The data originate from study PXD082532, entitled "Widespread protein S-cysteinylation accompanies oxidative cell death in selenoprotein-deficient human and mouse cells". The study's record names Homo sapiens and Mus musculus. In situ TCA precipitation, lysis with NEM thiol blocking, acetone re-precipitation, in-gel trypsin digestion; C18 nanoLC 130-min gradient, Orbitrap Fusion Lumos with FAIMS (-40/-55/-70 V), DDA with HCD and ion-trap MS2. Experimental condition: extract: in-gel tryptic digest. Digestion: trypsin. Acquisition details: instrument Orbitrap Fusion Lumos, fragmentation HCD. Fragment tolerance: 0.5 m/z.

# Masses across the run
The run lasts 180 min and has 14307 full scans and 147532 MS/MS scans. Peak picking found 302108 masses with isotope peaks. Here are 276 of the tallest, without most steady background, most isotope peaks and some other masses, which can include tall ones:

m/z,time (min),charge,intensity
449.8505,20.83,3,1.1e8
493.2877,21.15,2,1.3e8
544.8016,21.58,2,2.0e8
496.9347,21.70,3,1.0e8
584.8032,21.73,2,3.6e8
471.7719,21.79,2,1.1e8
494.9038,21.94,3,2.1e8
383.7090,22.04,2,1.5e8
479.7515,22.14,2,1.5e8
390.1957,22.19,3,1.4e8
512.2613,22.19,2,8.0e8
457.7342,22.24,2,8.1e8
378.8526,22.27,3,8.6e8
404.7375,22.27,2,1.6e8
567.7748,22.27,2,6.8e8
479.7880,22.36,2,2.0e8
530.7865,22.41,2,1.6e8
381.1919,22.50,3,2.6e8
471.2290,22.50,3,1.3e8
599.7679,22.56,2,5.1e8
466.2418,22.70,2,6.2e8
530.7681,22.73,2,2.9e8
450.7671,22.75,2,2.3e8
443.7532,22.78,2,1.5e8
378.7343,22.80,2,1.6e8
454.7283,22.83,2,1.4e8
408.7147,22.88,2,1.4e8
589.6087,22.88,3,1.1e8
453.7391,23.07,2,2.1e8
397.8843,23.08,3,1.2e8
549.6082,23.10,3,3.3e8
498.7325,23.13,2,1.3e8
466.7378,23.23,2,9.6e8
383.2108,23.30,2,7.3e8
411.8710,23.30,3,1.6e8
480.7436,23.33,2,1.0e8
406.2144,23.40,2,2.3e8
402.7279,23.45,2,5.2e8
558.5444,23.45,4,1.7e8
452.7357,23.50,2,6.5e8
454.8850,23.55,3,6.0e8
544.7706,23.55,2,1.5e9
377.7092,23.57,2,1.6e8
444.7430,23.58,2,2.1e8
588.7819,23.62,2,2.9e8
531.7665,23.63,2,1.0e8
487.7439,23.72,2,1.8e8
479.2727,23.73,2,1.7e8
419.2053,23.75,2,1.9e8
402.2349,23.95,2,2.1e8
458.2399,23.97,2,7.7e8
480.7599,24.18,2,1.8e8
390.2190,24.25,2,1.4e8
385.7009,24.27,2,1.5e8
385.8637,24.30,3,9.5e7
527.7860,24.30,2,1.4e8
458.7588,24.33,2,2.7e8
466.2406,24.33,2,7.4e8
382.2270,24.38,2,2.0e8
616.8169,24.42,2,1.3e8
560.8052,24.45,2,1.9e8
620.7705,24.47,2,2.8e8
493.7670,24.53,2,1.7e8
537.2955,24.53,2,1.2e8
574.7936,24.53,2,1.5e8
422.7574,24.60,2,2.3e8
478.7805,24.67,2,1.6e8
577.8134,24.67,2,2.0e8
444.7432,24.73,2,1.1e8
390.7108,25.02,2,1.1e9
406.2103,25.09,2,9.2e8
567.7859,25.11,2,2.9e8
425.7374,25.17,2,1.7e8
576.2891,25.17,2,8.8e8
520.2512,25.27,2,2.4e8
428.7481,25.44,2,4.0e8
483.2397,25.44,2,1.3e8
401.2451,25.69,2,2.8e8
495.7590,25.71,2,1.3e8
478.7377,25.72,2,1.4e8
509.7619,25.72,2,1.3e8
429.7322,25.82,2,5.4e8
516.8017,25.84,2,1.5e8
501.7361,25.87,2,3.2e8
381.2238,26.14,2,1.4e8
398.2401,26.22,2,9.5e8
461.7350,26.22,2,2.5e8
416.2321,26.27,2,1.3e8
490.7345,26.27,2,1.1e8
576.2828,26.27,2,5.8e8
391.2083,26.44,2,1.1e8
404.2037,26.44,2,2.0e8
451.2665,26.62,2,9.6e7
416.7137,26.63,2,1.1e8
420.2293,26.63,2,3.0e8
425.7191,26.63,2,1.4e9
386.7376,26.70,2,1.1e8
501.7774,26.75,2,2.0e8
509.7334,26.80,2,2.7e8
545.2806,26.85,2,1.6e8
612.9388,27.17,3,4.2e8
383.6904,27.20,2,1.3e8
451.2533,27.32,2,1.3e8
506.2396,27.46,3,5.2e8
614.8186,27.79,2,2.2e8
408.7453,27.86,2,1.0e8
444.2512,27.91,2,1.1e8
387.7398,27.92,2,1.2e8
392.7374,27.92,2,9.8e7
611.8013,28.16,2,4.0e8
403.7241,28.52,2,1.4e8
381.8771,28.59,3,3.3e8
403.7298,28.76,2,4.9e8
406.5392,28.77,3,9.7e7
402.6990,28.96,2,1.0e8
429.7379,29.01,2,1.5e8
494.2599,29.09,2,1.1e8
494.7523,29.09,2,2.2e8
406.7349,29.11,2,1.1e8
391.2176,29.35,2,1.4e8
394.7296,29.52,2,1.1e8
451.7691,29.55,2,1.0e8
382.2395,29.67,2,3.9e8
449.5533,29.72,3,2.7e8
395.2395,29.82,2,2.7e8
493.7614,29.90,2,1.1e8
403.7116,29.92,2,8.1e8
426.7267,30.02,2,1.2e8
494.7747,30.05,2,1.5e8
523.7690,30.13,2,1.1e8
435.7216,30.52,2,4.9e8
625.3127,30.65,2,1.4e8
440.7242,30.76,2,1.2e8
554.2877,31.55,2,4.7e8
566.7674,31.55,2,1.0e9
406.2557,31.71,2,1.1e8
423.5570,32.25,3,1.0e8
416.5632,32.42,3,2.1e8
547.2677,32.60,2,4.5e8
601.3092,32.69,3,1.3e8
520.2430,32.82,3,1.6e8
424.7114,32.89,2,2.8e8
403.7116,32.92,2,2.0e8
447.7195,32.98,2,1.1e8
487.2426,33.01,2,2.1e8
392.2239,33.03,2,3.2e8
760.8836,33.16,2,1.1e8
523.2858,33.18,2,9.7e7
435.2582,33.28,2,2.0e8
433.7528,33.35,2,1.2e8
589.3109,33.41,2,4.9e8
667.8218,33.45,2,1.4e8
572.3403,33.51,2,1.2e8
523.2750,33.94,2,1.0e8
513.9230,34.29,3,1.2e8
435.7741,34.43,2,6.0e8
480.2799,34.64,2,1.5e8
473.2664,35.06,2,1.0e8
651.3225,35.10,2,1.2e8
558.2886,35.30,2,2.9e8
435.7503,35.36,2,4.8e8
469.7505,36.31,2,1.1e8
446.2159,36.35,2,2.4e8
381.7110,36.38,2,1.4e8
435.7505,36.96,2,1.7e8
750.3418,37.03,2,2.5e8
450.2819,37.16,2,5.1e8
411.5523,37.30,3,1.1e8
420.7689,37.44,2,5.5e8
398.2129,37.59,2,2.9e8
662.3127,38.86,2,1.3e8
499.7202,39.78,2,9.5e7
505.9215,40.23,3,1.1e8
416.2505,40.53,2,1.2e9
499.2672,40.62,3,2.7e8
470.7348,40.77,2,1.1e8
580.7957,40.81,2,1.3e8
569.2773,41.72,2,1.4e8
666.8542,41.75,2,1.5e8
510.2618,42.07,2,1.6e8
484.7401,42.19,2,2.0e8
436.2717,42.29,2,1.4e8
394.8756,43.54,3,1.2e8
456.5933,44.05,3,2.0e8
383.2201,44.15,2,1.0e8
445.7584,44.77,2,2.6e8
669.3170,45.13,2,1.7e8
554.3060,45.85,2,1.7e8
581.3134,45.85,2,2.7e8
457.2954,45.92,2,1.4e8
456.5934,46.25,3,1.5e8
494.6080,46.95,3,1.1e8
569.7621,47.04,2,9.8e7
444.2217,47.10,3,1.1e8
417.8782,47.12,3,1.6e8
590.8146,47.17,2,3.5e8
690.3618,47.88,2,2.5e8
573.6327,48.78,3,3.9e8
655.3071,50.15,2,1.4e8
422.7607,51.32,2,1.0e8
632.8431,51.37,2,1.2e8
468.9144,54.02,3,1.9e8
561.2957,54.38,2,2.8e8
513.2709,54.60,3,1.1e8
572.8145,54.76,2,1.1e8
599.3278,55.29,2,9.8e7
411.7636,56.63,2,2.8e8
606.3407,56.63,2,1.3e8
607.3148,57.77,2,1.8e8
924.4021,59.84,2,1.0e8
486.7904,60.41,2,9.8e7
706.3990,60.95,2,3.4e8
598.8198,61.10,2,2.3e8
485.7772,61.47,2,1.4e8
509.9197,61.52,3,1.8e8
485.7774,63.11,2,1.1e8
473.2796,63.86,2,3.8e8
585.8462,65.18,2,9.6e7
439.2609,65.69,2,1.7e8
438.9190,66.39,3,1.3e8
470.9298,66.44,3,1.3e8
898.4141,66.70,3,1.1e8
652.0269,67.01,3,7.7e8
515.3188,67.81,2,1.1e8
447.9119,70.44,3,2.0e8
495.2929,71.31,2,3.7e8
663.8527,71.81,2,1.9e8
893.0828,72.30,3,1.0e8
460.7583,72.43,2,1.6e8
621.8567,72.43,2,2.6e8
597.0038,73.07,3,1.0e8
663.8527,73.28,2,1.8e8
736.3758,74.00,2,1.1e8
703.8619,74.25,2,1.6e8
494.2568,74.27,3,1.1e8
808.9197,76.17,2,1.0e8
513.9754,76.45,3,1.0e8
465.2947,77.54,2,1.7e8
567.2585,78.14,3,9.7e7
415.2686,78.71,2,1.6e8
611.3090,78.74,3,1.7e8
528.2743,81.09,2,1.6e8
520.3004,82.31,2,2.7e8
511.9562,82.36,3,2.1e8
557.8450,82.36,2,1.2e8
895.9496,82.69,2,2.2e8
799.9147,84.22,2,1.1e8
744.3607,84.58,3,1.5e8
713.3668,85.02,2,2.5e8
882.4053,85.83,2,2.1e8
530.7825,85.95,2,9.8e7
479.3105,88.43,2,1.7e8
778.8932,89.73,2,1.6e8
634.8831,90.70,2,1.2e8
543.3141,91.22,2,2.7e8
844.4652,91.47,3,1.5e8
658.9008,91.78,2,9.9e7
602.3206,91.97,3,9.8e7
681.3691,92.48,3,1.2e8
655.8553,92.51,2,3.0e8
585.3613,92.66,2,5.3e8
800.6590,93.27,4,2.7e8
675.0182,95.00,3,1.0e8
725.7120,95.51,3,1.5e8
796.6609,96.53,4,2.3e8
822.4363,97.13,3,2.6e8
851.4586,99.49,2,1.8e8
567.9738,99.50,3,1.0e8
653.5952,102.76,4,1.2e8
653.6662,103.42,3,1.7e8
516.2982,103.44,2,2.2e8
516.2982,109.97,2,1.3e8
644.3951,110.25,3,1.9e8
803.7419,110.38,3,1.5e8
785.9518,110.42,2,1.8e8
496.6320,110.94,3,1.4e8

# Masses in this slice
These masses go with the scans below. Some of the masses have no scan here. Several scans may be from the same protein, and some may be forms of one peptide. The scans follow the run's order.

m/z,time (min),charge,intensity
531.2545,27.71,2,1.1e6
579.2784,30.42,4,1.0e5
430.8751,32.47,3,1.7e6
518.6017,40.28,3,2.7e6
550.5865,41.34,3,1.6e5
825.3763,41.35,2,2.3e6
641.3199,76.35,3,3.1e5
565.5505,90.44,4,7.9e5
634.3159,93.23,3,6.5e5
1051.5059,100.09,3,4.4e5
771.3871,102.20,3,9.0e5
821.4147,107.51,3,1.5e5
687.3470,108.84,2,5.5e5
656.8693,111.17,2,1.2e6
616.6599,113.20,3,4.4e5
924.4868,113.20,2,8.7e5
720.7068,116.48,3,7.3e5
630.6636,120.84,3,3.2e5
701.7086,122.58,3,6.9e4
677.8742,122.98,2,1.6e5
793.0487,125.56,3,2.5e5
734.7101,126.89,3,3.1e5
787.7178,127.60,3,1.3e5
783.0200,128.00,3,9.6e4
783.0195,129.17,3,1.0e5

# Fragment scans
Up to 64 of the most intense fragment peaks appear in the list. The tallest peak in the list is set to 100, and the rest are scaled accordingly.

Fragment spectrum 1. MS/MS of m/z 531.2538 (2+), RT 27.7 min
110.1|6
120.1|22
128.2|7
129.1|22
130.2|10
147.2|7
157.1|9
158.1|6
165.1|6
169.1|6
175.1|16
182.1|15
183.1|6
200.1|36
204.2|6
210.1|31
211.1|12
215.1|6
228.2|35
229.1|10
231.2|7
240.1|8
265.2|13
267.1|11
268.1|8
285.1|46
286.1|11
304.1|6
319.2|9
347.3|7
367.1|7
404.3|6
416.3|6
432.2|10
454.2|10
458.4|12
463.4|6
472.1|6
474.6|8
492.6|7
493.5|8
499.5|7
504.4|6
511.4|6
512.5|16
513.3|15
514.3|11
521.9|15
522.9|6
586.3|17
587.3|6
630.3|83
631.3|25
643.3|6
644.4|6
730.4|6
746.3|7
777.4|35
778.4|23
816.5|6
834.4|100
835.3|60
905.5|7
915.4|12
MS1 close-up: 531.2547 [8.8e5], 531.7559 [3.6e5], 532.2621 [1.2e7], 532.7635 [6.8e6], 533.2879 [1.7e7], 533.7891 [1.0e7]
Match: [Acetyl]-NAGFTPQER
Match confidence: probable
Source protein: DNA repair nuclease/redox regulator APEX1 (APEX1, P27695, Homo sapiens)
Fragment assignments: 834.4: y7, 630.3: y5, 835.3: y7 isotope, 285.1: b3, 200.1: a2, 228.2: b2, 777.4: y6, 210.1: b2-H2O, 631.3: y5 isotope, 120.1: imm. F, 129.1: a1, 175.1: y1, 265.2: y4^2+, 267.1: b3-H2O, 432.2: y3 or b4, 157.1: b1, 905.5: y8, 511.4: y4-H2O, 404.3: a4, 816.5: y7-H2O, 730.4: a7, 304.1: y2

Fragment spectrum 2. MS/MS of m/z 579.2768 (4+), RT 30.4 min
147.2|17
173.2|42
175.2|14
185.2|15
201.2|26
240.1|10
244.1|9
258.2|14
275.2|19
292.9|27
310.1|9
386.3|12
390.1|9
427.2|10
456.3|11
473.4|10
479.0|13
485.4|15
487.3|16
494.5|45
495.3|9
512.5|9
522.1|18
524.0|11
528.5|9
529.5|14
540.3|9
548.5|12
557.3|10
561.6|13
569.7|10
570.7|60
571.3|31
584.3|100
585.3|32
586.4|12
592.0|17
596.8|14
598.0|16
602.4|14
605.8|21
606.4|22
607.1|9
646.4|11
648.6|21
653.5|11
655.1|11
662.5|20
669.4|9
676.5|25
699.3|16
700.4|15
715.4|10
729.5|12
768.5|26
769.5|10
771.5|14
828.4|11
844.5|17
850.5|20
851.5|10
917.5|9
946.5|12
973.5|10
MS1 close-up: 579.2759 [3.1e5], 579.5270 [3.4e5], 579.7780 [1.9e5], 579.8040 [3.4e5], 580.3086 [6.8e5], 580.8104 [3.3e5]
Match: [Acetyl]-KNDKEAAGEGPALYEDPPDQK
Match confidence: favoured
Source protein: DNA repair nuclease/redox regulator APEX1 (APEX1, P27695, Homo sapiens), if the peptide is right
Fragment assignments: 584.3: y5, 570.7: b11^2+, 585.3: y5 isotope, 605.8: b12^2+, 662.5: b13^2+, 275.2: y2, 147.2: y1, 487.3: y4, 699.3: y6, 258.2: y2-NH3, 828.4: y7, 653.5: b13-H2O^2+, 973.5: y8-H2O, 390.1: y3, 244.1: y4^2+

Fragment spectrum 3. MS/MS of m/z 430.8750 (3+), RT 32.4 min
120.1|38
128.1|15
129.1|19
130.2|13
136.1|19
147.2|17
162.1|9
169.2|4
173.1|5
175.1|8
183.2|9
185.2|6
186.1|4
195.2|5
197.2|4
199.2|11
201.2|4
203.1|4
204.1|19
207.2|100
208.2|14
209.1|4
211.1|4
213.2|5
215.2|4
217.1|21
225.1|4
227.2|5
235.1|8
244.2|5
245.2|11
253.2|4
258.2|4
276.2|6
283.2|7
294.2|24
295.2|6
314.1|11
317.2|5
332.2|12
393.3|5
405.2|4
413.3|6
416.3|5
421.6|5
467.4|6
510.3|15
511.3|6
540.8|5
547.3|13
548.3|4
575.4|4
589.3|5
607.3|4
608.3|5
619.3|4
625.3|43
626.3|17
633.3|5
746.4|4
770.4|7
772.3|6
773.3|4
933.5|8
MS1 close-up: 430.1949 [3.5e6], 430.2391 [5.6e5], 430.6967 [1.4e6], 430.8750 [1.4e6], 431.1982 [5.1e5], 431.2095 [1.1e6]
Match: LPFYNQDHEK
Match confidence: secure
Source protein: RAC-alpha serine/threonine-protein kinase (AKT1, P31749, Homo sapiens) (or a close relative)
Fragment assignments: 207.2: y3^2+, 120.1: imm. F, 129.1: y1-H2O, 136.1: imm. Y, 147.2: y1, 510.3: y4-H2O, 183.2: a2, 933.5: y7, 770.4: y6, 276.2: y2, 467.4: y7^2+, 413.3: y3, 589.3: y9^2+, 540.8: y8^2+, 258.2: y2-H2O, 211.1: b2

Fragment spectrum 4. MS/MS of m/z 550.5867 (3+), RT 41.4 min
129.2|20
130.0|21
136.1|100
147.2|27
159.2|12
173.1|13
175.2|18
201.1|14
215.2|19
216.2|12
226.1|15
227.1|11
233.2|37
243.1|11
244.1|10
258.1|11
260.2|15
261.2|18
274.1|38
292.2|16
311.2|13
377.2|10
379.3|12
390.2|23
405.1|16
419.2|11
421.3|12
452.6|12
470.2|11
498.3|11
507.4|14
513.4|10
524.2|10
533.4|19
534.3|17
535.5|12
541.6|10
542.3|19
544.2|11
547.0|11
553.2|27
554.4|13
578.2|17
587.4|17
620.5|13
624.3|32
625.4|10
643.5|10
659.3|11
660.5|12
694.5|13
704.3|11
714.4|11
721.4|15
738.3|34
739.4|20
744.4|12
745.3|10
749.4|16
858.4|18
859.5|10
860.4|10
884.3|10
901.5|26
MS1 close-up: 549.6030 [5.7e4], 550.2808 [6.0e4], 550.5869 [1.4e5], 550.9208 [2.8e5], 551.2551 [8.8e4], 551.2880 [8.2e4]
Match: IFGTDSQYNAYNEK
Match confidence: secure
Source protein: Methylsterol monooxygenase 1 (MSMO1, Q15800, Homo sapiens)
Fragment assignments: 136.1: imm. Y, 233.2: a2, 738.3: y6, 624.3: y5, 553.2: y4, 147.2: y1, 901.5: y7, 390.2: y3, 739.4: y6 isotope, 261.2: b2, 749.4: b7, 554.4: y4 isotope, 243.1: b2-H2O, 419.2: b4, 625.4: y5 isotope

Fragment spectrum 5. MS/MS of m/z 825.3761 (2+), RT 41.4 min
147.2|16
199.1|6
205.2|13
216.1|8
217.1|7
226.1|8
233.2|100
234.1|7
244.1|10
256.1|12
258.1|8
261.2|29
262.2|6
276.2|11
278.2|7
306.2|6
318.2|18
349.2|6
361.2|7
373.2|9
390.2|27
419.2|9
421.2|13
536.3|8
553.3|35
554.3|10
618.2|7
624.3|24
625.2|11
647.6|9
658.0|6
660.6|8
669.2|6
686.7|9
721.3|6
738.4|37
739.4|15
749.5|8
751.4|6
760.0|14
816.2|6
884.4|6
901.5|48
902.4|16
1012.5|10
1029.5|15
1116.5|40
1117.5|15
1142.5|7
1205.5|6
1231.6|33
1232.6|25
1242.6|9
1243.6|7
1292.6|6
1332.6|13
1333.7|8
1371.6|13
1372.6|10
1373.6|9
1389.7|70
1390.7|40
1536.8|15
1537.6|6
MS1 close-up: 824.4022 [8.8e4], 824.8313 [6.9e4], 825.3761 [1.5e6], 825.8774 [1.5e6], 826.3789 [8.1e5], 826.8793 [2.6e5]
Same neutral mass as scan 4, at another charge and at about the same time. Recurring here: that scan's b4, b7, y1, y3, y4, y5, y6 and y7.
Match: IFGTDSQYNAYNEK
Match confidence: secure
Source protein: Methylsterol monooxygenase 1 (MSMO1, Q15800, Homo sapiens)
Fragment assignments: 233.2: a2, 1389.7: y12, 901.5: y7, 1116.5: y9, 1390.7: y12 isotope, 738.4: y6, 553.3: y4, 1231.6: y10, 261.2: b2, 390.2: y3, 1232.6: y10 isotope, 624.3: y5, 318.2: b3, 902.4: y7 isotope, 147.2: y1, 1117.5: y9 isotope, 1536.8: y13, 739.4: y6 isotope, 1029.5: y8, 760.0: y13-H2O^2+, 1371.6: y12-H2O, 1332.6: y11, 625.2: y5 isotope, 276.2: y2, 1012.5: y8-NH3, 554.3: y4 isotope, 373.2: y3-NH3, 419.2: b4, 1242.6: b11-H2O, 1333.7: y11 isotope, 258.1: y2-H2O, 536.3: y4-NH3, 749.5: b7, 1537.6: y13 isotope, 658.0: y11-H2O^2+

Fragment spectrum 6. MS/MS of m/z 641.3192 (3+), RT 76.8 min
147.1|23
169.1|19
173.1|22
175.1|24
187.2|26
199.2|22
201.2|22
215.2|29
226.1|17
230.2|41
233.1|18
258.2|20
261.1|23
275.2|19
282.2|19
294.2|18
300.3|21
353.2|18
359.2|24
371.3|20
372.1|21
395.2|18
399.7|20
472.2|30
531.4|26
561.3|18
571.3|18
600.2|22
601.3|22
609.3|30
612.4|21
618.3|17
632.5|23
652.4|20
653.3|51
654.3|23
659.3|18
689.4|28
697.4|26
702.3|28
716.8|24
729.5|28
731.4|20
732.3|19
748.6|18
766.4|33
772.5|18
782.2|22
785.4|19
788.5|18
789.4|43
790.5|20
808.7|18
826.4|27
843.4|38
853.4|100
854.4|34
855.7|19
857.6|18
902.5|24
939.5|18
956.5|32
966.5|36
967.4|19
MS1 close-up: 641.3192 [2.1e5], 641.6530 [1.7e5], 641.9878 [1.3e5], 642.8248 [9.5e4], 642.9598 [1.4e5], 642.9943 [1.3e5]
Match: TQEIQENLLSLEETM[Oxidation]K
Match confidence: secure
Source protein: Rho guanine nucleotide exchange factor 1 (ARHGEF1, Q92888, Homo sapiens)
Fragment assignments: 853.4: y7, 653.3: y5, 230.2: b2, 843.4: b7, 966.5: y8, 854.4: y7 isotope, 766.4: y6, 956.5: b8, 472.2: b4, 729.5: b6, 826.4: b7-NH3, 359.2: b3, 147.1: y1, 654.3: y5 isotope, 600.2: b5, 967.4: y8 isotope, 294.2: y2, 395.2: y3

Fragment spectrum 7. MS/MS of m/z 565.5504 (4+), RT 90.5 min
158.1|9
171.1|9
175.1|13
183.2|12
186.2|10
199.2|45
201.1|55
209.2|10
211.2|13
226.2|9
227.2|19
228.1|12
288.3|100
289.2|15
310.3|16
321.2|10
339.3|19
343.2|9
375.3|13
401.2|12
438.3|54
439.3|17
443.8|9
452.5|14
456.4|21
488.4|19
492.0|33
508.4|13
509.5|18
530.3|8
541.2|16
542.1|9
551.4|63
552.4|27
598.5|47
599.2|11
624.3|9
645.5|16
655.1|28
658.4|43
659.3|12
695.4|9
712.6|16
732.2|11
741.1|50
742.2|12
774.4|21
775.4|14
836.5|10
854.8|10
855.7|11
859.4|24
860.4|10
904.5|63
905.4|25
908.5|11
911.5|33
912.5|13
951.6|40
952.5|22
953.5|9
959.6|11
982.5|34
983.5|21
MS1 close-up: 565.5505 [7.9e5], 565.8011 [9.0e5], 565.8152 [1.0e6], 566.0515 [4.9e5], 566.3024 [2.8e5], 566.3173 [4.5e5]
Match: KPLVLC[Nethylmaleimide]GDLNVAHEEIDLR
Match confidence: secure
Source protein: DNA repair nuclease/redox regulator APEX1 (APEX1, P27695, Homo sapiens)
Fragment assignments: 288.3: y2, 551.4: b5, 438.3: b4, 741.1: y13^2+, 598.5: y10^2+, 658.4: b17^3+, 951.6: b8, 982.5: y8, 492.0: y8^2+, 911.5: y7, 655.1: y11^2+, 552.4: b5 isotope, 952.5: b8 isotope, 983.5: y8 isotope, 774.4: y6, 456.4: y7^2+, 339.3: b3, 439.3: b4 isotope, 645.5: y5, 712.6: y12^2+, 775.4: y6 isotope, 912.5: y7 isotope, 175.1: y1, 209.2: b2-NH3, 321.2: b3-H2O, 836.5: b7, 226.2: b2, 158.1: y1-NH3

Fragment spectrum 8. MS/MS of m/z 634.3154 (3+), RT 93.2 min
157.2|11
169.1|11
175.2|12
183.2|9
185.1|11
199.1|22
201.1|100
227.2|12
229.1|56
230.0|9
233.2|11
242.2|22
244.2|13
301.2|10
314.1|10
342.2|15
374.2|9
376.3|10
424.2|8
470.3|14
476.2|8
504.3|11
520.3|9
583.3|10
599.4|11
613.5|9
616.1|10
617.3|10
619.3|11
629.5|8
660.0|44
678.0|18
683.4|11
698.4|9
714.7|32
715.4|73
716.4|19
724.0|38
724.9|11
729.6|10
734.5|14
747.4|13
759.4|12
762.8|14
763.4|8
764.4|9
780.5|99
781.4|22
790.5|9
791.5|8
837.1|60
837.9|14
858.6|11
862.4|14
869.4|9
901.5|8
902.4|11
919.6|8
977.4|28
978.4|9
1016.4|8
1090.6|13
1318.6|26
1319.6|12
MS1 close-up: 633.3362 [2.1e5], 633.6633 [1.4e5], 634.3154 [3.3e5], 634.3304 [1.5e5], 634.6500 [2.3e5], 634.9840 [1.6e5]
Match: DLILQC[Nethylmaleimide]LDDKDESIR
Match confidence: secure
Source protein: AP-3 complex subunit delta-1 (AP3D1, O14617, Homo sapiens)
Fragment assignments: 201.1: a2, 780.5: y12^2+, 837.1: y13^2+, 229.1: b2, 660.0: y10^2+, 724.0: y11^2+, 977.4: y8, 1318.6: y10, 342.2: b3, 862.4: y7, 1090.6: y9, 747.4: y6, 175.2: y1, 1319.6: y10 isotope, 504.3: y4, 619.3: y5, 583.3: b5, 978.4: y8 isotope, 520.3: b8^2+, 374.2: y6^2+

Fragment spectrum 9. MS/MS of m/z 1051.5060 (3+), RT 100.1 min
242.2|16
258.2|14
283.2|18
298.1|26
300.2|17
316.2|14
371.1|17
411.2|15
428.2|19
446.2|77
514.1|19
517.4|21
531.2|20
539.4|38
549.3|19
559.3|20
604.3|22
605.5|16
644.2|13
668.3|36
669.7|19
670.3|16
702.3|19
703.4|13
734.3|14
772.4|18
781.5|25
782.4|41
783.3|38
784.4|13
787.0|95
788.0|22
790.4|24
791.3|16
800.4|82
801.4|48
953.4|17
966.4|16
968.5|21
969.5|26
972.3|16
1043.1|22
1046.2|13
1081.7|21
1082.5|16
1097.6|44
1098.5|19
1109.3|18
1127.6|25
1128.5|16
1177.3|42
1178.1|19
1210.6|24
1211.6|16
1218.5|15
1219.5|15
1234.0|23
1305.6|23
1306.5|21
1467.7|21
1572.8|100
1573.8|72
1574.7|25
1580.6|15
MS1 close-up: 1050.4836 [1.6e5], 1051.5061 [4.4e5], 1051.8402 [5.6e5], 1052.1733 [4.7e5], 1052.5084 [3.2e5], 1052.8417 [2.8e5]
Match: C[Nethylmaleimide]SENKLPAELQELPGLSHQYWSAPSDK
Match confidence: secure
Source protein: DNA repair nuclease/redox regulator APEX1 (APEX1, P27695, Homo sapiens)
Fragment assignments: 1572.8: y14, 787.0: y14^2+, 800.4: b6, 446.2: y4, 1573.8: y14 isotope, 801.4: b6 isotope, 1097.6: b9, 1177.3: y21^2+, 298.1: b2-H2O, 1210.6: b10, 790.4: y7, 1234.0: y22^2+, 1305.6: y11, 604.3: y6, 517.4: y5, 1306.5: y11 isotope, 1081.7: y9, 968.5: b8, 1467.7: b12, 559.3: b4, 531.2: a4, 1098.5: b9 isotope, 549.3: b9^2+, 428.2: y4-H2O, 772.4: y7-H2O or a6, 953.4: y8, 670.3: b5-NH3 or b11^2+, 972.3: y17^2+, 1211.6: b10 isotope, 1082.5: y9 isotope, 1218.5: y10, 1219.5: y10 isotope, 734.3: b12^2+ or b19^3+, 316.2: b2

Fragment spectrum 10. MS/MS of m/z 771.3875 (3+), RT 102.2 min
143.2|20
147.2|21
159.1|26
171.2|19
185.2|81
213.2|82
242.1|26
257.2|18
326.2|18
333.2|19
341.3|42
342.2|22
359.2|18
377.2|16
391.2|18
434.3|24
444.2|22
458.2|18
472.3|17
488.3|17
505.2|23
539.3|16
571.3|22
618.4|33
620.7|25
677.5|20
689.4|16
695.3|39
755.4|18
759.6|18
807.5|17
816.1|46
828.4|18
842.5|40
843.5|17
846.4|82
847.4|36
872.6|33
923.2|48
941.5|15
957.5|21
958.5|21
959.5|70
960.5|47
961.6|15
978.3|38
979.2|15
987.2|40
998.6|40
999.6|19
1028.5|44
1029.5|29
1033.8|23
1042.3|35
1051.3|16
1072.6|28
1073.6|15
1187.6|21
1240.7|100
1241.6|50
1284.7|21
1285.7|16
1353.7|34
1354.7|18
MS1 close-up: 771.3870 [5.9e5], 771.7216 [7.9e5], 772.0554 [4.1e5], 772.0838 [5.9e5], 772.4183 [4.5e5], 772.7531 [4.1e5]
Match: GLDWVKEEAPDILC[Nethylmaleimide]LQETK
Match confidence: secure
Source protein: DNA repair nuclease/redox regulator APEX1 (APEX1, P27695, Homo sapiens)
Fragment assignments: 1240.7: b11, 846.4: y6, 959.5: y7, 1241.6: b11 isotope, 960.5: y7 isotope, 1028.5: b9, 847.4: y6 isotope, 1353.7: b12, 618.4: y5, 1029.5: b9 isotope, 1072.6: y8, 159.1: imm. W, 620.7: b11^2+, 505.2: y4, 571.3: b5, 1284.7: y10, 957.5: b8, 1187.6: y9, 147.2: y1, 677.5: b12^2+, 143.2: a2, 171.2: b2, 359.2: y3-H2O, 1354.7: b12 isotope, 828.4: b7, 472.3: b4, 807.5: y13^2+, 488.3: y4-NH3, 377.2: y3, 1285.7: y10 isotope, 1073.6: y8 isotope, 941.5: y7-H2O

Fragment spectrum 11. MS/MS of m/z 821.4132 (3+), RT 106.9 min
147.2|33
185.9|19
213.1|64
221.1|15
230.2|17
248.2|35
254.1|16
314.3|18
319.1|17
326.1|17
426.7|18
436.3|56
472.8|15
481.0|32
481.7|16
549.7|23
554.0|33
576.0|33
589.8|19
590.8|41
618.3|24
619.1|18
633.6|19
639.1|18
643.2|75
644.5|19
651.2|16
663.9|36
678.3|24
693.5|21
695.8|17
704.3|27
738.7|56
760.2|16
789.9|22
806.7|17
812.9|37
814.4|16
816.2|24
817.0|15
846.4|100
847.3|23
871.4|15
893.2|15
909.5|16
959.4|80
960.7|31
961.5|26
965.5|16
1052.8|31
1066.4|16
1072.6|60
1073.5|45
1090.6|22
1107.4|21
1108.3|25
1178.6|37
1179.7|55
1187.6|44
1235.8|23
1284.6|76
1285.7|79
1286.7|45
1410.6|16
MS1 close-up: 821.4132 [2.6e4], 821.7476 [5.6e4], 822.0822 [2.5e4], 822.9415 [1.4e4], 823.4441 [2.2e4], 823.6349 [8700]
Against scan 10, this peptide measures about 150.08 Da heavier. Recurring here: that scan's y1, y5, y6, y7, y8, y9 and y10. Moved by the same mass, divided by the ion's charge: scan 10's b9 to 1178.6 (b10 here), b11^2+ to 695.8 (b12^2+ here).
Match: KGLDWVKEEAPDILC[Nethylmaleimide]LQETK with a sodium ion in place of a proton (+21.982 Da); the site is not settled
Match confidence: probable
Source protein: DNA repair nuclease/redox regulator APEX1 (APEX1, P27695, Homo sapiens)
Fragment assignments: 846.4: y6, 959.4: y7, 1284.6: y10, 643.2: y10^2+, 1072.6: y8, 436.3: b4, 1073.5: y8 isotope, 1187.6: y9, 1178.6: b10, 248.2: y2, 147.2: y1, 704.3: b6-NH3, 1108.3: b18^2+, 678.3: y11^2+, 618.3: y5, 847.3: y6 isotope, 1090.6: b9-NH3, 589.8: b10^2+, 695.8: b12^2+, 230.2: y2-H2O, 871.4: y14^2+

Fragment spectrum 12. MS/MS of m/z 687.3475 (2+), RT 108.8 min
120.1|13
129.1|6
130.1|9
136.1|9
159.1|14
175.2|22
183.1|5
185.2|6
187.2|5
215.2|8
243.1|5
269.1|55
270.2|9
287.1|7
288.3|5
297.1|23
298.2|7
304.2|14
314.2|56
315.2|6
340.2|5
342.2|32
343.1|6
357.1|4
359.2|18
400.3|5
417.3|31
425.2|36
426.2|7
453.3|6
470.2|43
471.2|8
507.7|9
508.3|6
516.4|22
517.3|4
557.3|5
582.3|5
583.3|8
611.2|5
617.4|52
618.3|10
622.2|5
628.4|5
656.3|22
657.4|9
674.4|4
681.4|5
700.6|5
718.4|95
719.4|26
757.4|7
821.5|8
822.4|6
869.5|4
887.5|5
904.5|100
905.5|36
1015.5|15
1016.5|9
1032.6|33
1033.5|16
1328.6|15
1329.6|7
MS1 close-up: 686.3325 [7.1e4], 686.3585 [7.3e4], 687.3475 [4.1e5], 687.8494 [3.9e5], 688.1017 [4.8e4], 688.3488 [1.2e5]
Match: C[Nethylmaleimide]LQWTTVIER
Match confidence: secure
Source protein: RAC-alpha serine/threonine-protein kinase (AKT1, P31749, Homo sapiens) (or a close relative)
Fragment assignments: 904.5: y7, 718.4: y6, 314.2: a2, 617.4: y5, 470.2: b3, 905.5: y7 isotope, 1032.6: y8, 342.2: b2, 417.3: y3, 719.4: y6 isotope, 516.4: y4, 175.2: y1, 656.3: b4, 1033.5: y8 isotope, 1015.5: y8-NH3, 304.2: y2, 159.1: imm. W, 618.3: y5 isotope, 1016.5: y8-NH3 isotope, 657.4: b4 isotope, 471.2: b3 isotope, 287.1: y2-NH3, 757.4: b5, 453.3: b3-NH3, 887.5: y7-NH3, 628.4: a4, 400.3: y3-NH3, 700.6: y6-H2O, 517.3: y4 isotope

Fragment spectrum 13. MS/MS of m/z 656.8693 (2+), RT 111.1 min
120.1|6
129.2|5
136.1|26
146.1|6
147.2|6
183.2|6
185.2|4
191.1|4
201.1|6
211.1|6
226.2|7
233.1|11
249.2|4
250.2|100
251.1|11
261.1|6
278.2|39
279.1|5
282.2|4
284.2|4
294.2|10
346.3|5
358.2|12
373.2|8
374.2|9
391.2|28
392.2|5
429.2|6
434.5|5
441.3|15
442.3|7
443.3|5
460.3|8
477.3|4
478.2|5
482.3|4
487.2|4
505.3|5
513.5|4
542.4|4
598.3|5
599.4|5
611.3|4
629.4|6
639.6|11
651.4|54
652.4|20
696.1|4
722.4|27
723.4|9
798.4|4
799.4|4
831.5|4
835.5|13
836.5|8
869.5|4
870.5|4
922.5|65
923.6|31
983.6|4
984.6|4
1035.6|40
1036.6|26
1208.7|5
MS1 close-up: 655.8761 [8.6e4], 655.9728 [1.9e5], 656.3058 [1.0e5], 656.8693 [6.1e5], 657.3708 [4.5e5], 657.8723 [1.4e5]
Match: NYLSLAPLFFK
Match confidence: secure
Source protein: AP-3 complex subunit delta-1 (AP3D1, O14617, Homo sapiens)
Fragment assignments: 250.2: a2, 922.5: y8, 651.4: y5, 1035.6: y9, 278.2: b2, 923.6: y8 isotope, 391.2: b3, 722.4: y6, 1036.6: y9 isotope, 136.1: imm. Y, 652.4: y5 isotope, 441.3: y3, 835.5: y7, 294.2: y2, 723.4: y6 isotope, 374.2: b3-NH3, 373.2: b3-H2O, 460.3: b4-H2O, 836.5: y7 isotope, 120.1: imm. F, 147.2: y1, 261.1: b2-NH3, 129.2: y1-H2O, 478.2: b4, 392.2: b3 isotope

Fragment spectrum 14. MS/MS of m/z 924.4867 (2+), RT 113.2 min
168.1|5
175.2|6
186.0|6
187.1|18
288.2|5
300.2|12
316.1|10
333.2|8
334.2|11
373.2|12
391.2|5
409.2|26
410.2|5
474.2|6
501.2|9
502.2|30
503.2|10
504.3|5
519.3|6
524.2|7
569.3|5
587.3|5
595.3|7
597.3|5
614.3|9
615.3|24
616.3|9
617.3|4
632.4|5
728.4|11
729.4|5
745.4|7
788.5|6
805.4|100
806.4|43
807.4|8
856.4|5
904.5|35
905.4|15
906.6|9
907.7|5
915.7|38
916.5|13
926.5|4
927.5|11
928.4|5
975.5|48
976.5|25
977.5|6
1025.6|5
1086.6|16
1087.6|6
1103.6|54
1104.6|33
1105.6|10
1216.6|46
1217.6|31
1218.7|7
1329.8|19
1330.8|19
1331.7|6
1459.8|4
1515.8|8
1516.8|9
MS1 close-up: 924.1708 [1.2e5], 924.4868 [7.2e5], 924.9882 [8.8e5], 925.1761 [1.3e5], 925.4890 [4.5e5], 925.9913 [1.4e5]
Match: QGFGELLQAVPLADSFR
Match confidence: secure
Source protein: DNA repair nuclease/redox regulator APEX1 (APEX1, P27695, Homo sapiens)
Fragment assignments: 805.4: y7, 1103.6: y10, 975.5: y9, 1216.6: y11, 806.4: y7 isotope, 915.7: prec-H2O^2+, 904.5: y8, 1104.6: y10 isotope, 1217.6: y11 isotope, 502.2: b5-NH3, 409.2: y3, 976.5: y9 isotope, 615.3: b6-NH3, 1330.8: y12 isotope, 1329.8: y12, 1086.6: y10-NH3, 905.4: y8 isotope, 373.2: b4-NH3, 728.4: b7-NH3, 927.5: b9-NH3, 316.1: b3-NH3, 503.2: b5-NH3 isotope, 616.3: b6-NH3 isotope, 1516.8: y14 isotope, 501.2: b5-H2O, 614.3: b6-H2O, 1515.8: y14, 333.2: b3, 745.4: b7, 524.2: y4, 595.3: y5, 788.5: y7-NH3, 1087.6: y10-NH3 isotope, 175.2: y1, 519.3: b5, 186.0: b2, 410.2: y3 isotope, 928.4: b9-NH3 isotope, 632.4: b6, 391.2: y3-H2O, 1025.6: b10-H2O, 856.4: b8-NH3, 729.4: b7-NH3 isotope, 168.1: b2-H2O, 926.5: b9-H2O

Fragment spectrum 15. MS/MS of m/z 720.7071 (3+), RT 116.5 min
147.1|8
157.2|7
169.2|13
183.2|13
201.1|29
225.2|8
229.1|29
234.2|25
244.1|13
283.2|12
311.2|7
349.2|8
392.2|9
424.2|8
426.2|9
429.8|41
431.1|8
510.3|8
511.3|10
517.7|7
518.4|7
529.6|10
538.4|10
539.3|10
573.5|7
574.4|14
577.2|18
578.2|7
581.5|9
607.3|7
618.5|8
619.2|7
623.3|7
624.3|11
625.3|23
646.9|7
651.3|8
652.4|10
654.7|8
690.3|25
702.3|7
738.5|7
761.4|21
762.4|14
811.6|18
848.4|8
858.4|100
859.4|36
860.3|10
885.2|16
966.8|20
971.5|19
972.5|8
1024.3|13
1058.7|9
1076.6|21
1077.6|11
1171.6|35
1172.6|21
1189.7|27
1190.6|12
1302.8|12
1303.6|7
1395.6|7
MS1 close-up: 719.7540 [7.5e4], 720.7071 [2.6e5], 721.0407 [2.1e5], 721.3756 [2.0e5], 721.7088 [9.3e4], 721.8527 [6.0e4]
Match: LDYFLLSHSLLPALC[Nethylmaleimide]DSK
Match confidence: secure
Source protein: DNA repair nuclease/redox regulator APEX1 (APEX1, P27695, Homo sapiens)
Fragment assignments: 858.4: y7, 429.8: y7^2+, 859.4: y7 isotope, 1171.6: y10, 229.1: b2, 201.1: a2, 1189.7: b10, 690.3: y5, 234.2: y2, 761.4: y6, 1076.6: b9, 1172.6: y10 isotope, 966.8: y16^2+, 971.5: y8, 577.2: y4, 811.6: y14^2+, 885.2: y15^2+, 1024.3: y17^2+, 1190.6: b10 isotope, 1302.8: b11, 624.3: a5, 1077.6: b9 isotope, 652.4: b5, 539.3: b4, 511.3: a4, 392.2: b3, 972.5: y8 isotope, 147.1: y1, 654.7: y11^2+, 349.2: y3, 578.2: y4 isotope, 1303.6: b11 isotope, 1395.6: y12

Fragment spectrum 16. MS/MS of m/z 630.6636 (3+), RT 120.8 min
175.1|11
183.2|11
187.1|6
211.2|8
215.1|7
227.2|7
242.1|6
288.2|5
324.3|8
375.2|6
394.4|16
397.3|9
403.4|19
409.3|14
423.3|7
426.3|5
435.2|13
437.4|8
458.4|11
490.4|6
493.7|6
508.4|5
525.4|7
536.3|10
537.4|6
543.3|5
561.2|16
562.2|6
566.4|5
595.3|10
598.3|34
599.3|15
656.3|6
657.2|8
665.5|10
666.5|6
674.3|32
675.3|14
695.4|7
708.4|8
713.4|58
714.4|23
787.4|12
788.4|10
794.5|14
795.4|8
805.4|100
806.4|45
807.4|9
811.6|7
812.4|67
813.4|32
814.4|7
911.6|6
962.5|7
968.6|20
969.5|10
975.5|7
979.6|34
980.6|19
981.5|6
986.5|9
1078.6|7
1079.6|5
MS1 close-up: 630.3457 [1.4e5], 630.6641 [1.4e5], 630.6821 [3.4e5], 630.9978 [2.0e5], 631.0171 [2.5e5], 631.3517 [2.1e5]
Against scan 14, the neutral mass is about 42.01 Da heavier. The peaks in common include that scan's y1, y3, y5, y7 and y9. Moved by the same mass: that scan's b3 to 375.2, b5 to 561.2, b6 to 674.3, b7 to 787.4.
Match: [Acetyl]-QGFGELLQAVPLADSFR
Match confidence: probable
Source protein: DNA repair nuclease/redox regulator APEX1 (APEX1, P27695, Homo sapiens)
Fragment assignments: 805.4: y7, 806.4: y7 isotope, 674.3: b6, 968.6: b9-H2O, 403.4: y7^2+, 561.2: b5, 394.4: b7^2+ or y7-H2O^2+, 409.3: y3, 675.3: b6 isotope, 787.4: b7, 175.1: y1, 458.4: b8^2+, 969.5: b9-H2O isotope, 665.5: y12^2+, 595.3: y5, 986.5: b9, 211.2: b2-NH3, 708.4: y6, 975.5: y9, 493.7: b9^2+, 656.3: b6-H2O, 562.2: b5 isotope, 375.2: b3

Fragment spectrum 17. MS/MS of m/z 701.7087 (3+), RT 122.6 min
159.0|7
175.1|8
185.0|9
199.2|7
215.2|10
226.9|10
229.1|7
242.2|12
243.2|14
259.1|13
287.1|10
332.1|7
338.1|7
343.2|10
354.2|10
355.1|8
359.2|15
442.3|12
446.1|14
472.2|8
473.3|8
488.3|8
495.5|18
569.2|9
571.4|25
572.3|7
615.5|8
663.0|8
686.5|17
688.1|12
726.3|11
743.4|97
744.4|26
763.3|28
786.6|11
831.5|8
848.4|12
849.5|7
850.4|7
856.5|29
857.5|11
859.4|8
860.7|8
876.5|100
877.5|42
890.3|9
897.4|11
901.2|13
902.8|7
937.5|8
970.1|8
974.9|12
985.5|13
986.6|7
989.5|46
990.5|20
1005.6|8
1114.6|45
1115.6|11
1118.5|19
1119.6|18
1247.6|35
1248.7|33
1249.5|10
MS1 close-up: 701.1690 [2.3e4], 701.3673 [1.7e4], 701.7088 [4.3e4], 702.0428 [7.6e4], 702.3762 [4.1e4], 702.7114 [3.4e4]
Match: [Acetyl]-RQESGYLIEEIGDVLLAR
Match confidence: uncertain
Source protein: Rho guanine nucleotide exchange factor 1 (ARHGEF1, Q92888, Homo sapiens), if the peptide is right
Fragment assignments: 876.5: b7, 743.4: y7, 989.5: b8, 1114.6: y10, 877.5: b7 isotope, 1247.6: b10, 1248.7: b10 isotope, 856.5: y8, 763.3: b6, 744.4: y7 isotope, 571.4: y5, 990.5: b8 isotope, 1118.5: b9, 495.5: b8^2+, 686.5: y6, 359.2: y3, 985.5: y9, 848.4: a7, 857.5: y8 isotope, 1115.6: y10 isotope, 175.1: y1, 472.2: y4, 615.5: b10-H2O^2+, 859.4: b7-NH3, 199.2: b1, 986.6: y9 isotope

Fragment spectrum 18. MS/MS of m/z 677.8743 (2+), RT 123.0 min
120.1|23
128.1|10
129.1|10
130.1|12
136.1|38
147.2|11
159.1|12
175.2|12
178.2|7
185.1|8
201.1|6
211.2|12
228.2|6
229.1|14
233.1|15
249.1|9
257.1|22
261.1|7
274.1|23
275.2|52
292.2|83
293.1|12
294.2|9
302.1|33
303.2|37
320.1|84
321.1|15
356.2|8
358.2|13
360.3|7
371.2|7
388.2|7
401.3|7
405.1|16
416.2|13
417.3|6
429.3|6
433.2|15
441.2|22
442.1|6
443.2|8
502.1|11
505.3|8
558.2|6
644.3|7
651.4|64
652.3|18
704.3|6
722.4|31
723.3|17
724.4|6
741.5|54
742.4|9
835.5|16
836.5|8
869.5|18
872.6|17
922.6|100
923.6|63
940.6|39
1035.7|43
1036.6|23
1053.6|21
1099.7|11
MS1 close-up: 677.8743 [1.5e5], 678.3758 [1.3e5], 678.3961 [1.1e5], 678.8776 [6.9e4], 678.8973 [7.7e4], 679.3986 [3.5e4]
Match: no reliable match

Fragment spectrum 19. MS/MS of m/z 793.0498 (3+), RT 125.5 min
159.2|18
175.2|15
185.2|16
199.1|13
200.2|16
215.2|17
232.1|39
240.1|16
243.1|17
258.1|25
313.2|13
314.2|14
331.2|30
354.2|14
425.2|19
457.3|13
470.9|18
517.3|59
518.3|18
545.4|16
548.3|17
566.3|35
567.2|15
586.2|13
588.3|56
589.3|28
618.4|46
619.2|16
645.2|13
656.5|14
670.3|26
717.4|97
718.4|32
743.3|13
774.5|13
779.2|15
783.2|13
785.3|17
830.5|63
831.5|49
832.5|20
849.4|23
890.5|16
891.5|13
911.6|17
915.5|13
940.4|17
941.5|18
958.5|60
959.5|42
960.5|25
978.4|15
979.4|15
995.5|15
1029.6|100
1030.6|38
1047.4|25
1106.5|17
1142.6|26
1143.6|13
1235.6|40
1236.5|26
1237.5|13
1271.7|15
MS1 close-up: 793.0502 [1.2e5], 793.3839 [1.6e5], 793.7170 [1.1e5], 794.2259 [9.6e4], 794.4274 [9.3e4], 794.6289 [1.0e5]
Match: LM[Oxidation]GM[Oxidation]TPWEQELAQLEAWVGR
Match confidence: secure
Source protein: Rho guanine nucleotide exchange factor 1 (ARHGEF1, Q92888, Homo sapiens)
Fragment assignments: 1029.6: y9, 717.4: y6, 830.5: y7, 958.5: y8, 517.3: y4, 588.3: y5, 618.4: b10^2+, 959.5: y8 isotope, 1235.6: b10, 232.1: y2, 566.3: b5, 718.4: y6 isotope, 331.2: y3, 589.3: y5 isotope, 1142.6: y10, 1236.5: b10 isotope, 849.4: b7, 159.2: imm. W, 518.3: y4 isotope, 215.2: y2-NH3, 243.1: b2-H2O, 1106.5: b9, 548.3: b5-H2O, 175.2: y1, 567.2: b5 isotope, 978.4: b8, 1271.7: y11, 314.2: y3-NH3, 1143.6: y10 isotope, 774.5: b13^2+, 645.2: b6-H2O, 313.2: y3-H2O

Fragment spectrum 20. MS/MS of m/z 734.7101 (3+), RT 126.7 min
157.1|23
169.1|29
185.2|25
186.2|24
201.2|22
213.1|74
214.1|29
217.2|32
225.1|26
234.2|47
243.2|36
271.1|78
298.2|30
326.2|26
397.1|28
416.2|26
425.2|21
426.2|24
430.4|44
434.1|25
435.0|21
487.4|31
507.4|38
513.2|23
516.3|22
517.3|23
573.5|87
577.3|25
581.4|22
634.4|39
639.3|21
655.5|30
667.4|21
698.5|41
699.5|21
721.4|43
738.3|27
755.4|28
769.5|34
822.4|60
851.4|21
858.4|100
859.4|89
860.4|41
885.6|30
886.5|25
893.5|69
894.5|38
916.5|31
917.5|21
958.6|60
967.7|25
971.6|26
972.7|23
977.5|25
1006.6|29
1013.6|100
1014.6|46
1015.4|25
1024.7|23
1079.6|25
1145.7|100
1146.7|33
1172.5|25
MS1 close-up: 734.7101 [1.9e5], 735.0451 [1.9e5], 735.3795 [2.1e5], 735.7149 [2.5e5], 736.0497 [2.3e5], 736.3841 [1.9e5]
Relative to scan 15, the neutral mass is about 42.01 Da heavier. The peaks in common include scan 15's y2, y4, y7 and y8. Moved by the same mass: scan 15's b2 to 271.1, b3 to 434.1, b4 to 581.4.
Match: [Acetyl]-LDYFLLSHSLLPALC[Nethylmaleimide]DSK
Match confidence: probable
Source protein: DNA repair nuclease/redox regulator APEX1 (APEX1, P27695, Homo sapiens)
Fragment assignments: 858.4: y7, 1013.6: b8-H2O, 271.1: b2, 234.2: y2, 1014.6: b8-H2O isotope, 721.4: b12^2+, 698.5: y12^2+, 243.2: a2, 755.4: y13^2+, 416.2: b3-H2O, 971.6: y8, 434.1: b3, 577.3: y4, 581.4: b4, 516.3: b8^2+

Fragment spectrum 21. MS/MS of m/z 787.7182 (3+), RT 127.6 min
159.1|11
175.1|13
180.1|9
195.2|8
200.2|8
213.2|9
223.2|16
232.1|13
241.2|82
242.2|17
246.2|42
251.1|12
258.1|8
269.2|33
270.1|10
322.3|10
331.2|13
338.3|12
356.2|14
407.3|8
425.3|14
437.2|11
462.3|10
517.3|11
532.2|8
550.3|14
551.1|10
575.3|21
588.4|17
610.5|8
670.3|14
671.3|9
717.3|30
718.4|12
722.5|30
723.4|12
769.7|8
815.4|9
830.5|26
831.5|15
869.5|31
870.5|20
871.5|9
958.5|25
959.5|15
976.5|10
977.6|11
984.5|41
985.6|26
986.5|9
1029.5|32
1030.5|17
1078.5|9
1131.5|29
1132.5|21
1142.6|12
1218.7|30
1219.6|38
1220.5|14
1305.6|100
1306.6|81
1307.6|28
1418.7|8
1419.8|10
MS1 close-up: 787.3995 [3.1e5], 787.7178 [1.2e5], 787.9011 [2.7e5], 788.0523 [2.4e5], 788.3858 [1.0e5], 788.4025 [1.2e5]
Against scan 19, the neutral mass is about 15.99 Da lighter. The peaks in common include scan 19's y3, y4, y5, y6, y7, y8, y9 and y10. Shifted by that mass, divided by the ion's charge: that scan's b5 to 550.3, b10 to 1219.6, b10^2+ to 610.5.
Match: LMGM[Oxidation]TPWEQELAQLEAWVGR
Match confidence: favoured
Runners-up: LM[Oxidation]GMTPWEQELAQLEAWVGR [outside chance]
Source protein: Rho guanine nucleotide exchange factor 1 (ARHGEF1, Q92888, Homo sapiens)
Fragment assignments, assuming the first: 1219.6: b10, 1029.5: y9, 717.3: y6, 830.5: y7, 958.5: y8, 588.4: y5, 959.5: y8 isotope, 831.5: y7 isotope, 550.3: b5, 1220.5: b10 isotope, 232.1: y2, 175.1: y1, 331.2: y3, 718.4: y6 isotope, 1142.6: y10, 159.1: imm. W, 517.3: y4, 815.4: b7-H2O, 610.5: b10^2+, 532.2: b5-H2O

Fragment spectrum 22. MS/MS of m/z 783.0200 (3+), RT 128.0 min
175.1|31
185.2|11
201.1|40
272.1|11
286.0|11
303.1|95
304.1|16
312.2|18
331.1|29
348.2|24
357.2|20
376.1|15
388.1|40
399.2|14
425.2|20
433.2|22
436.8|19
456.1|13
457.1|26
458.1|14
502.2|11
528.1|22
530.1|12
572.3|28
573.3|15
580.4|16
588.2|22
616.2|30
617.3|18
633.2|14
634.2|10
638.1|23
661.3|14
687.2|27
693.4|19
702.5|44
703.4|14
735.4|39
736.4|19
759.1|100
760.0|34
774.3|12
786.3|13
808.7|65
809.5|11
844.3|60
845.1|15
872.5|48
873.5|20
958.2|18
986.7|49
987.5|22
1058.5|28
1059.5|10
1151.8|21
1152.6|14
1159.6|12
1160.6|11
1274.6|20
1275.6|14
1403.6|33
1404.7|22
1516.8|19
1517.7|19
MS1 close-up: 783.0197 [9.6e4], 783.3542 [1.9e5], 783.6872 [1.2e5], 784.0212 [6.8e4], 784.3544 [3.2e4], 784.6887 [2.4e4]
Match: C[Nethylmaleimide]FGC[Nethylmaleimide]AVIEDTWHYFLHR
Match confidence: secure
Source protein: Methylsterol monooxygenase 1 (MSMO1, Q15800, Homo sapiens)
Fragment assignments: 759.1: y11^2+, 808.7: y12^2+, 844.3: y13^2+, 986.7: y15^2+, 872.5: y6, 702.5: y10^2+, 201.1: a1, 735.4: y5, 1403.6: y10, 175.1: y1, 572.3: y4, 1058.5: y7, 348.2: a2, 638.1: y9^2+, 1404.7: y10 isotope, 433.2: b3, 425.2: y3, 873.5: y6 isotope, 1274.6: y9, 736.4: y5 isotope, 436.8: y6^2+, 1517.7: y11 isotope, 693.4: y10-H2O^2+, 1516.8: y11, 958.2: y14^2+, 312.2: y2, 580.4: y8^2+, 376.1: b2, 661.3: b4, 633.2: a4 or y14-H2O^3+, 1275.6: y9 isotope, 1159.6: y8, 1160.6: y8 isotope, 1059.5: y7 isotope

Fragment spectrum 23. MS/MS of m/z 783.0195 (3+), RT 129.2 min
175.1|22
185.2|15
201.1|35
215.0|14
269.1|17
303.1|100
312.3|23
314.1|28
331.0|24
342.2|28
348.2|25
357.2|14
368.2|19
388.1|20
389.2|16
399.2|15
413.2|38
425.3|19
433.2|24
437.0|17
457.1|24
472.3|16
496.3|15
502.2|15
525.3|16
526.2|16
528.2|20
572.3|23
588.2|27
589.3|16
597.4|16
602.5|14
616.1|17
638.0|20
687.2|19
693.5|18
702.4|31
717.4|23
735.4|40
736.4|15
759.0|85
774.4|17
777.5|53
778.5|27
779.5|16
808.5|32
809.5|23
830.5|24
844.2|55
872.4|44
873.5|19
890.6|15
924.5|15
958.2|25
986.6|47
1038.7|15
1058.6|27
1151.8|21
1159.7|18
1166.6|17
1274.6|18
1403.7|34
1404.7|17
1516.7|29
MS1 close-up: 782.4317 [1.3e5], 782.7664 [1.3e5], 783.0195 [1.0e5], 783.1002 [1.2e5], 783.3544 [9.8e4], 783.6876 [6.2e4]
The same precursor as scan 22. Shared peaks include scan 22's y10, y10^2+, y11, y11^2+, y12^2+, y13^2+, y14^2+ and y15^2+.
Match: C[Nethylmaleimide]FGC[Nethylmaleimide]AVIEDTWHYFLHR
Match confidence: secure
Source protein: Methylsterol monooxygenase 1 (MSMO1, Q15800, Homo sapiens)
Fragment assignments: 759.0: y11^2+, 844.2: y13^2+, 986.6: y15^2+, 872.4: y6, 735.4: y5, 201.1: a1, 1403.7: y10, 808.5: y12^2+, 702.4: y10^2+, 1516.7: y11, 1058.6: y7, 348.2: a2, 958.2: y14^2+, 433.2: b3, 572.3: y4, 312.3: y2, 717.4: y5-H2O, 175.1: y1, 528.2: b8-H2O^2+, 638.0: y9^2+, 425.3: y3, 873.5: y6 isotope, 368.2: y5^2+, 1274.6: y9, 1159.7: y8, 693.5: y10-H2O^2+, 437.0: y6^2+, 1404.7: y10 isotope, 736.4: y5 isotope

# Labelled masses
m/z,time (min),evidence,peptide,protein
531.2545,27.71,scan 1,[Acetyl]-NAGFTPQER,APEX1
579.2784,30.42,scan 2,[Acetyl]-KNDKEAAGEGPALYEDPPDQK (uncertain),"APEX1, if the peptide is right"
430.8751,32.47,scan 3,LPFYNQDHEK,AKT1 (or a close relative)
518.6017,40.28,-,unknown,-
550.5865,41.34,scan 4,IFGTDSQYNAYNEK,MSMO1
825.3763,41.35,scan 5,IFGTDSQYNAYNEK,MSMO1
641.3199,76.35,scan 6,TQEIQENLLSLEETM[Oxidation]K,ARHGEF1
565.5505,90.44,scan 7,KPLVLC[Nethylmaleimide]GDLNVAHEEIDLR,APEX1
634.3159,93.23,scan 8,DLILQC[Nethylmaleimide]LDDKDESIR,AP3D1
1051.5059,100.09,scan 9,C[Nethylmaleimide]SENKLPAELQELPGLSHQYWSAPSDK,APEX1
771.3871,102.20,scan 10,GLDWVKEEAPDILC[Nethylmaleimide]LQETK,APEX1
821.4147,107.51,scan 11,"KGLDWVKEEAPDILC[Nethylmaleimide]LQETK, carrying a sodium ion in place of a proton (+21.982 Da) at an undetermined site",APEX1
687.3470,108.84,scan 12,C[Nethylmaleimide]LQWTTVIER,AKT1 (or a close relative)
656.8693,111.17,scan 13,NYLSLAPLFFK,AP3D1
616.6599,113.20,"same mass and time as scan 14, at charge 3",QGFGELLQAVPLADSFR,APEX1
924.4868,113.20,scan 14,QGFGELLQAVPLADSFR,APEX1
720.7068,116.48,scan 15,LDYFLLSHSLLPALC[Nethylmaleimide]DSK,APEX1
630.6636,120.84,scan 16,[Acetyl]-QGFGELLQAVPLADSFR,APEX1
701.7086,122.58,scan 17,[Acetyl]-RQESGYLIEEIGDVLLAR (uncertain),"ARHGEF1, if the peptide is right"
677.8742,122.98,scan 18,unknown,-
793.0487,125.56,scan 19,LM[Oxidation]GM[Oxidation]TPWEQELAQLEAWVGR,ARHGEF1
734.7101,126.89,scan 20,[Acetyl]-LDYFLLSHSLLPALC[Nethylmaleimide]DSK,APEX1
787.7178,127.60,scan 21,LMGM[Oxidation]TPWEQELAQLEAWVGR (site uncertain),ARHGEF1
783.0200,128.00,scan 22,C[Nethylmaleimide]FGC[Nethylmaleimide]AVIEDTWHYFLHR,MSMO1
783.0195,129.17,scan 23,C[Nethylmaleimide]FGC[Nethylmaleimide]AVIEDTWHYFLHR,MSMO1

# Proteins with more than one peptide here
- Scans 1, 7, 9, 10, 11, 14, 15, 16 and 20: 7 peptides of DNA repair nuclease/redox regulator APEX1 (APEX1, P27695, Homo sapiens). These scans cover residues 79-125, 203-221, 229-254 and 282-299 of its 318 residues. Scan 2 may belong here too.
- Scans 3 and 12: 2 peptides of RAC-alpha serine/threonine-protein kinase (AKT1, P31749, Homo sapiens). These scans cover residues 77-86 and 347-356 of its 480 residues. Each could also come from a close relative.
- Scans 4, 5, 22 and 23: 2 peptides of Methylsterol monooxygenase 1 (MSMO1, Q15800, Homo sapiens). These scans cover residues 142-158 and 271-284 of its 293 residues.
- Scans 6, 19 and 21: 2 peptides of Rho guanine nucleotide exchange factor 1 (ARHGEF1, Q92888, Homo sapiens). These scans cover residues 162-181 and 867-882 of its 912 residues. Scan 17 may belong here too.
- Scans 8 and 13: 2 peptides of AP-3 complex subunit delta-1 (AP3D1, O14617, Homo sapiens). These scans cover residues 217-227 and 343-357 of its 1153 residues.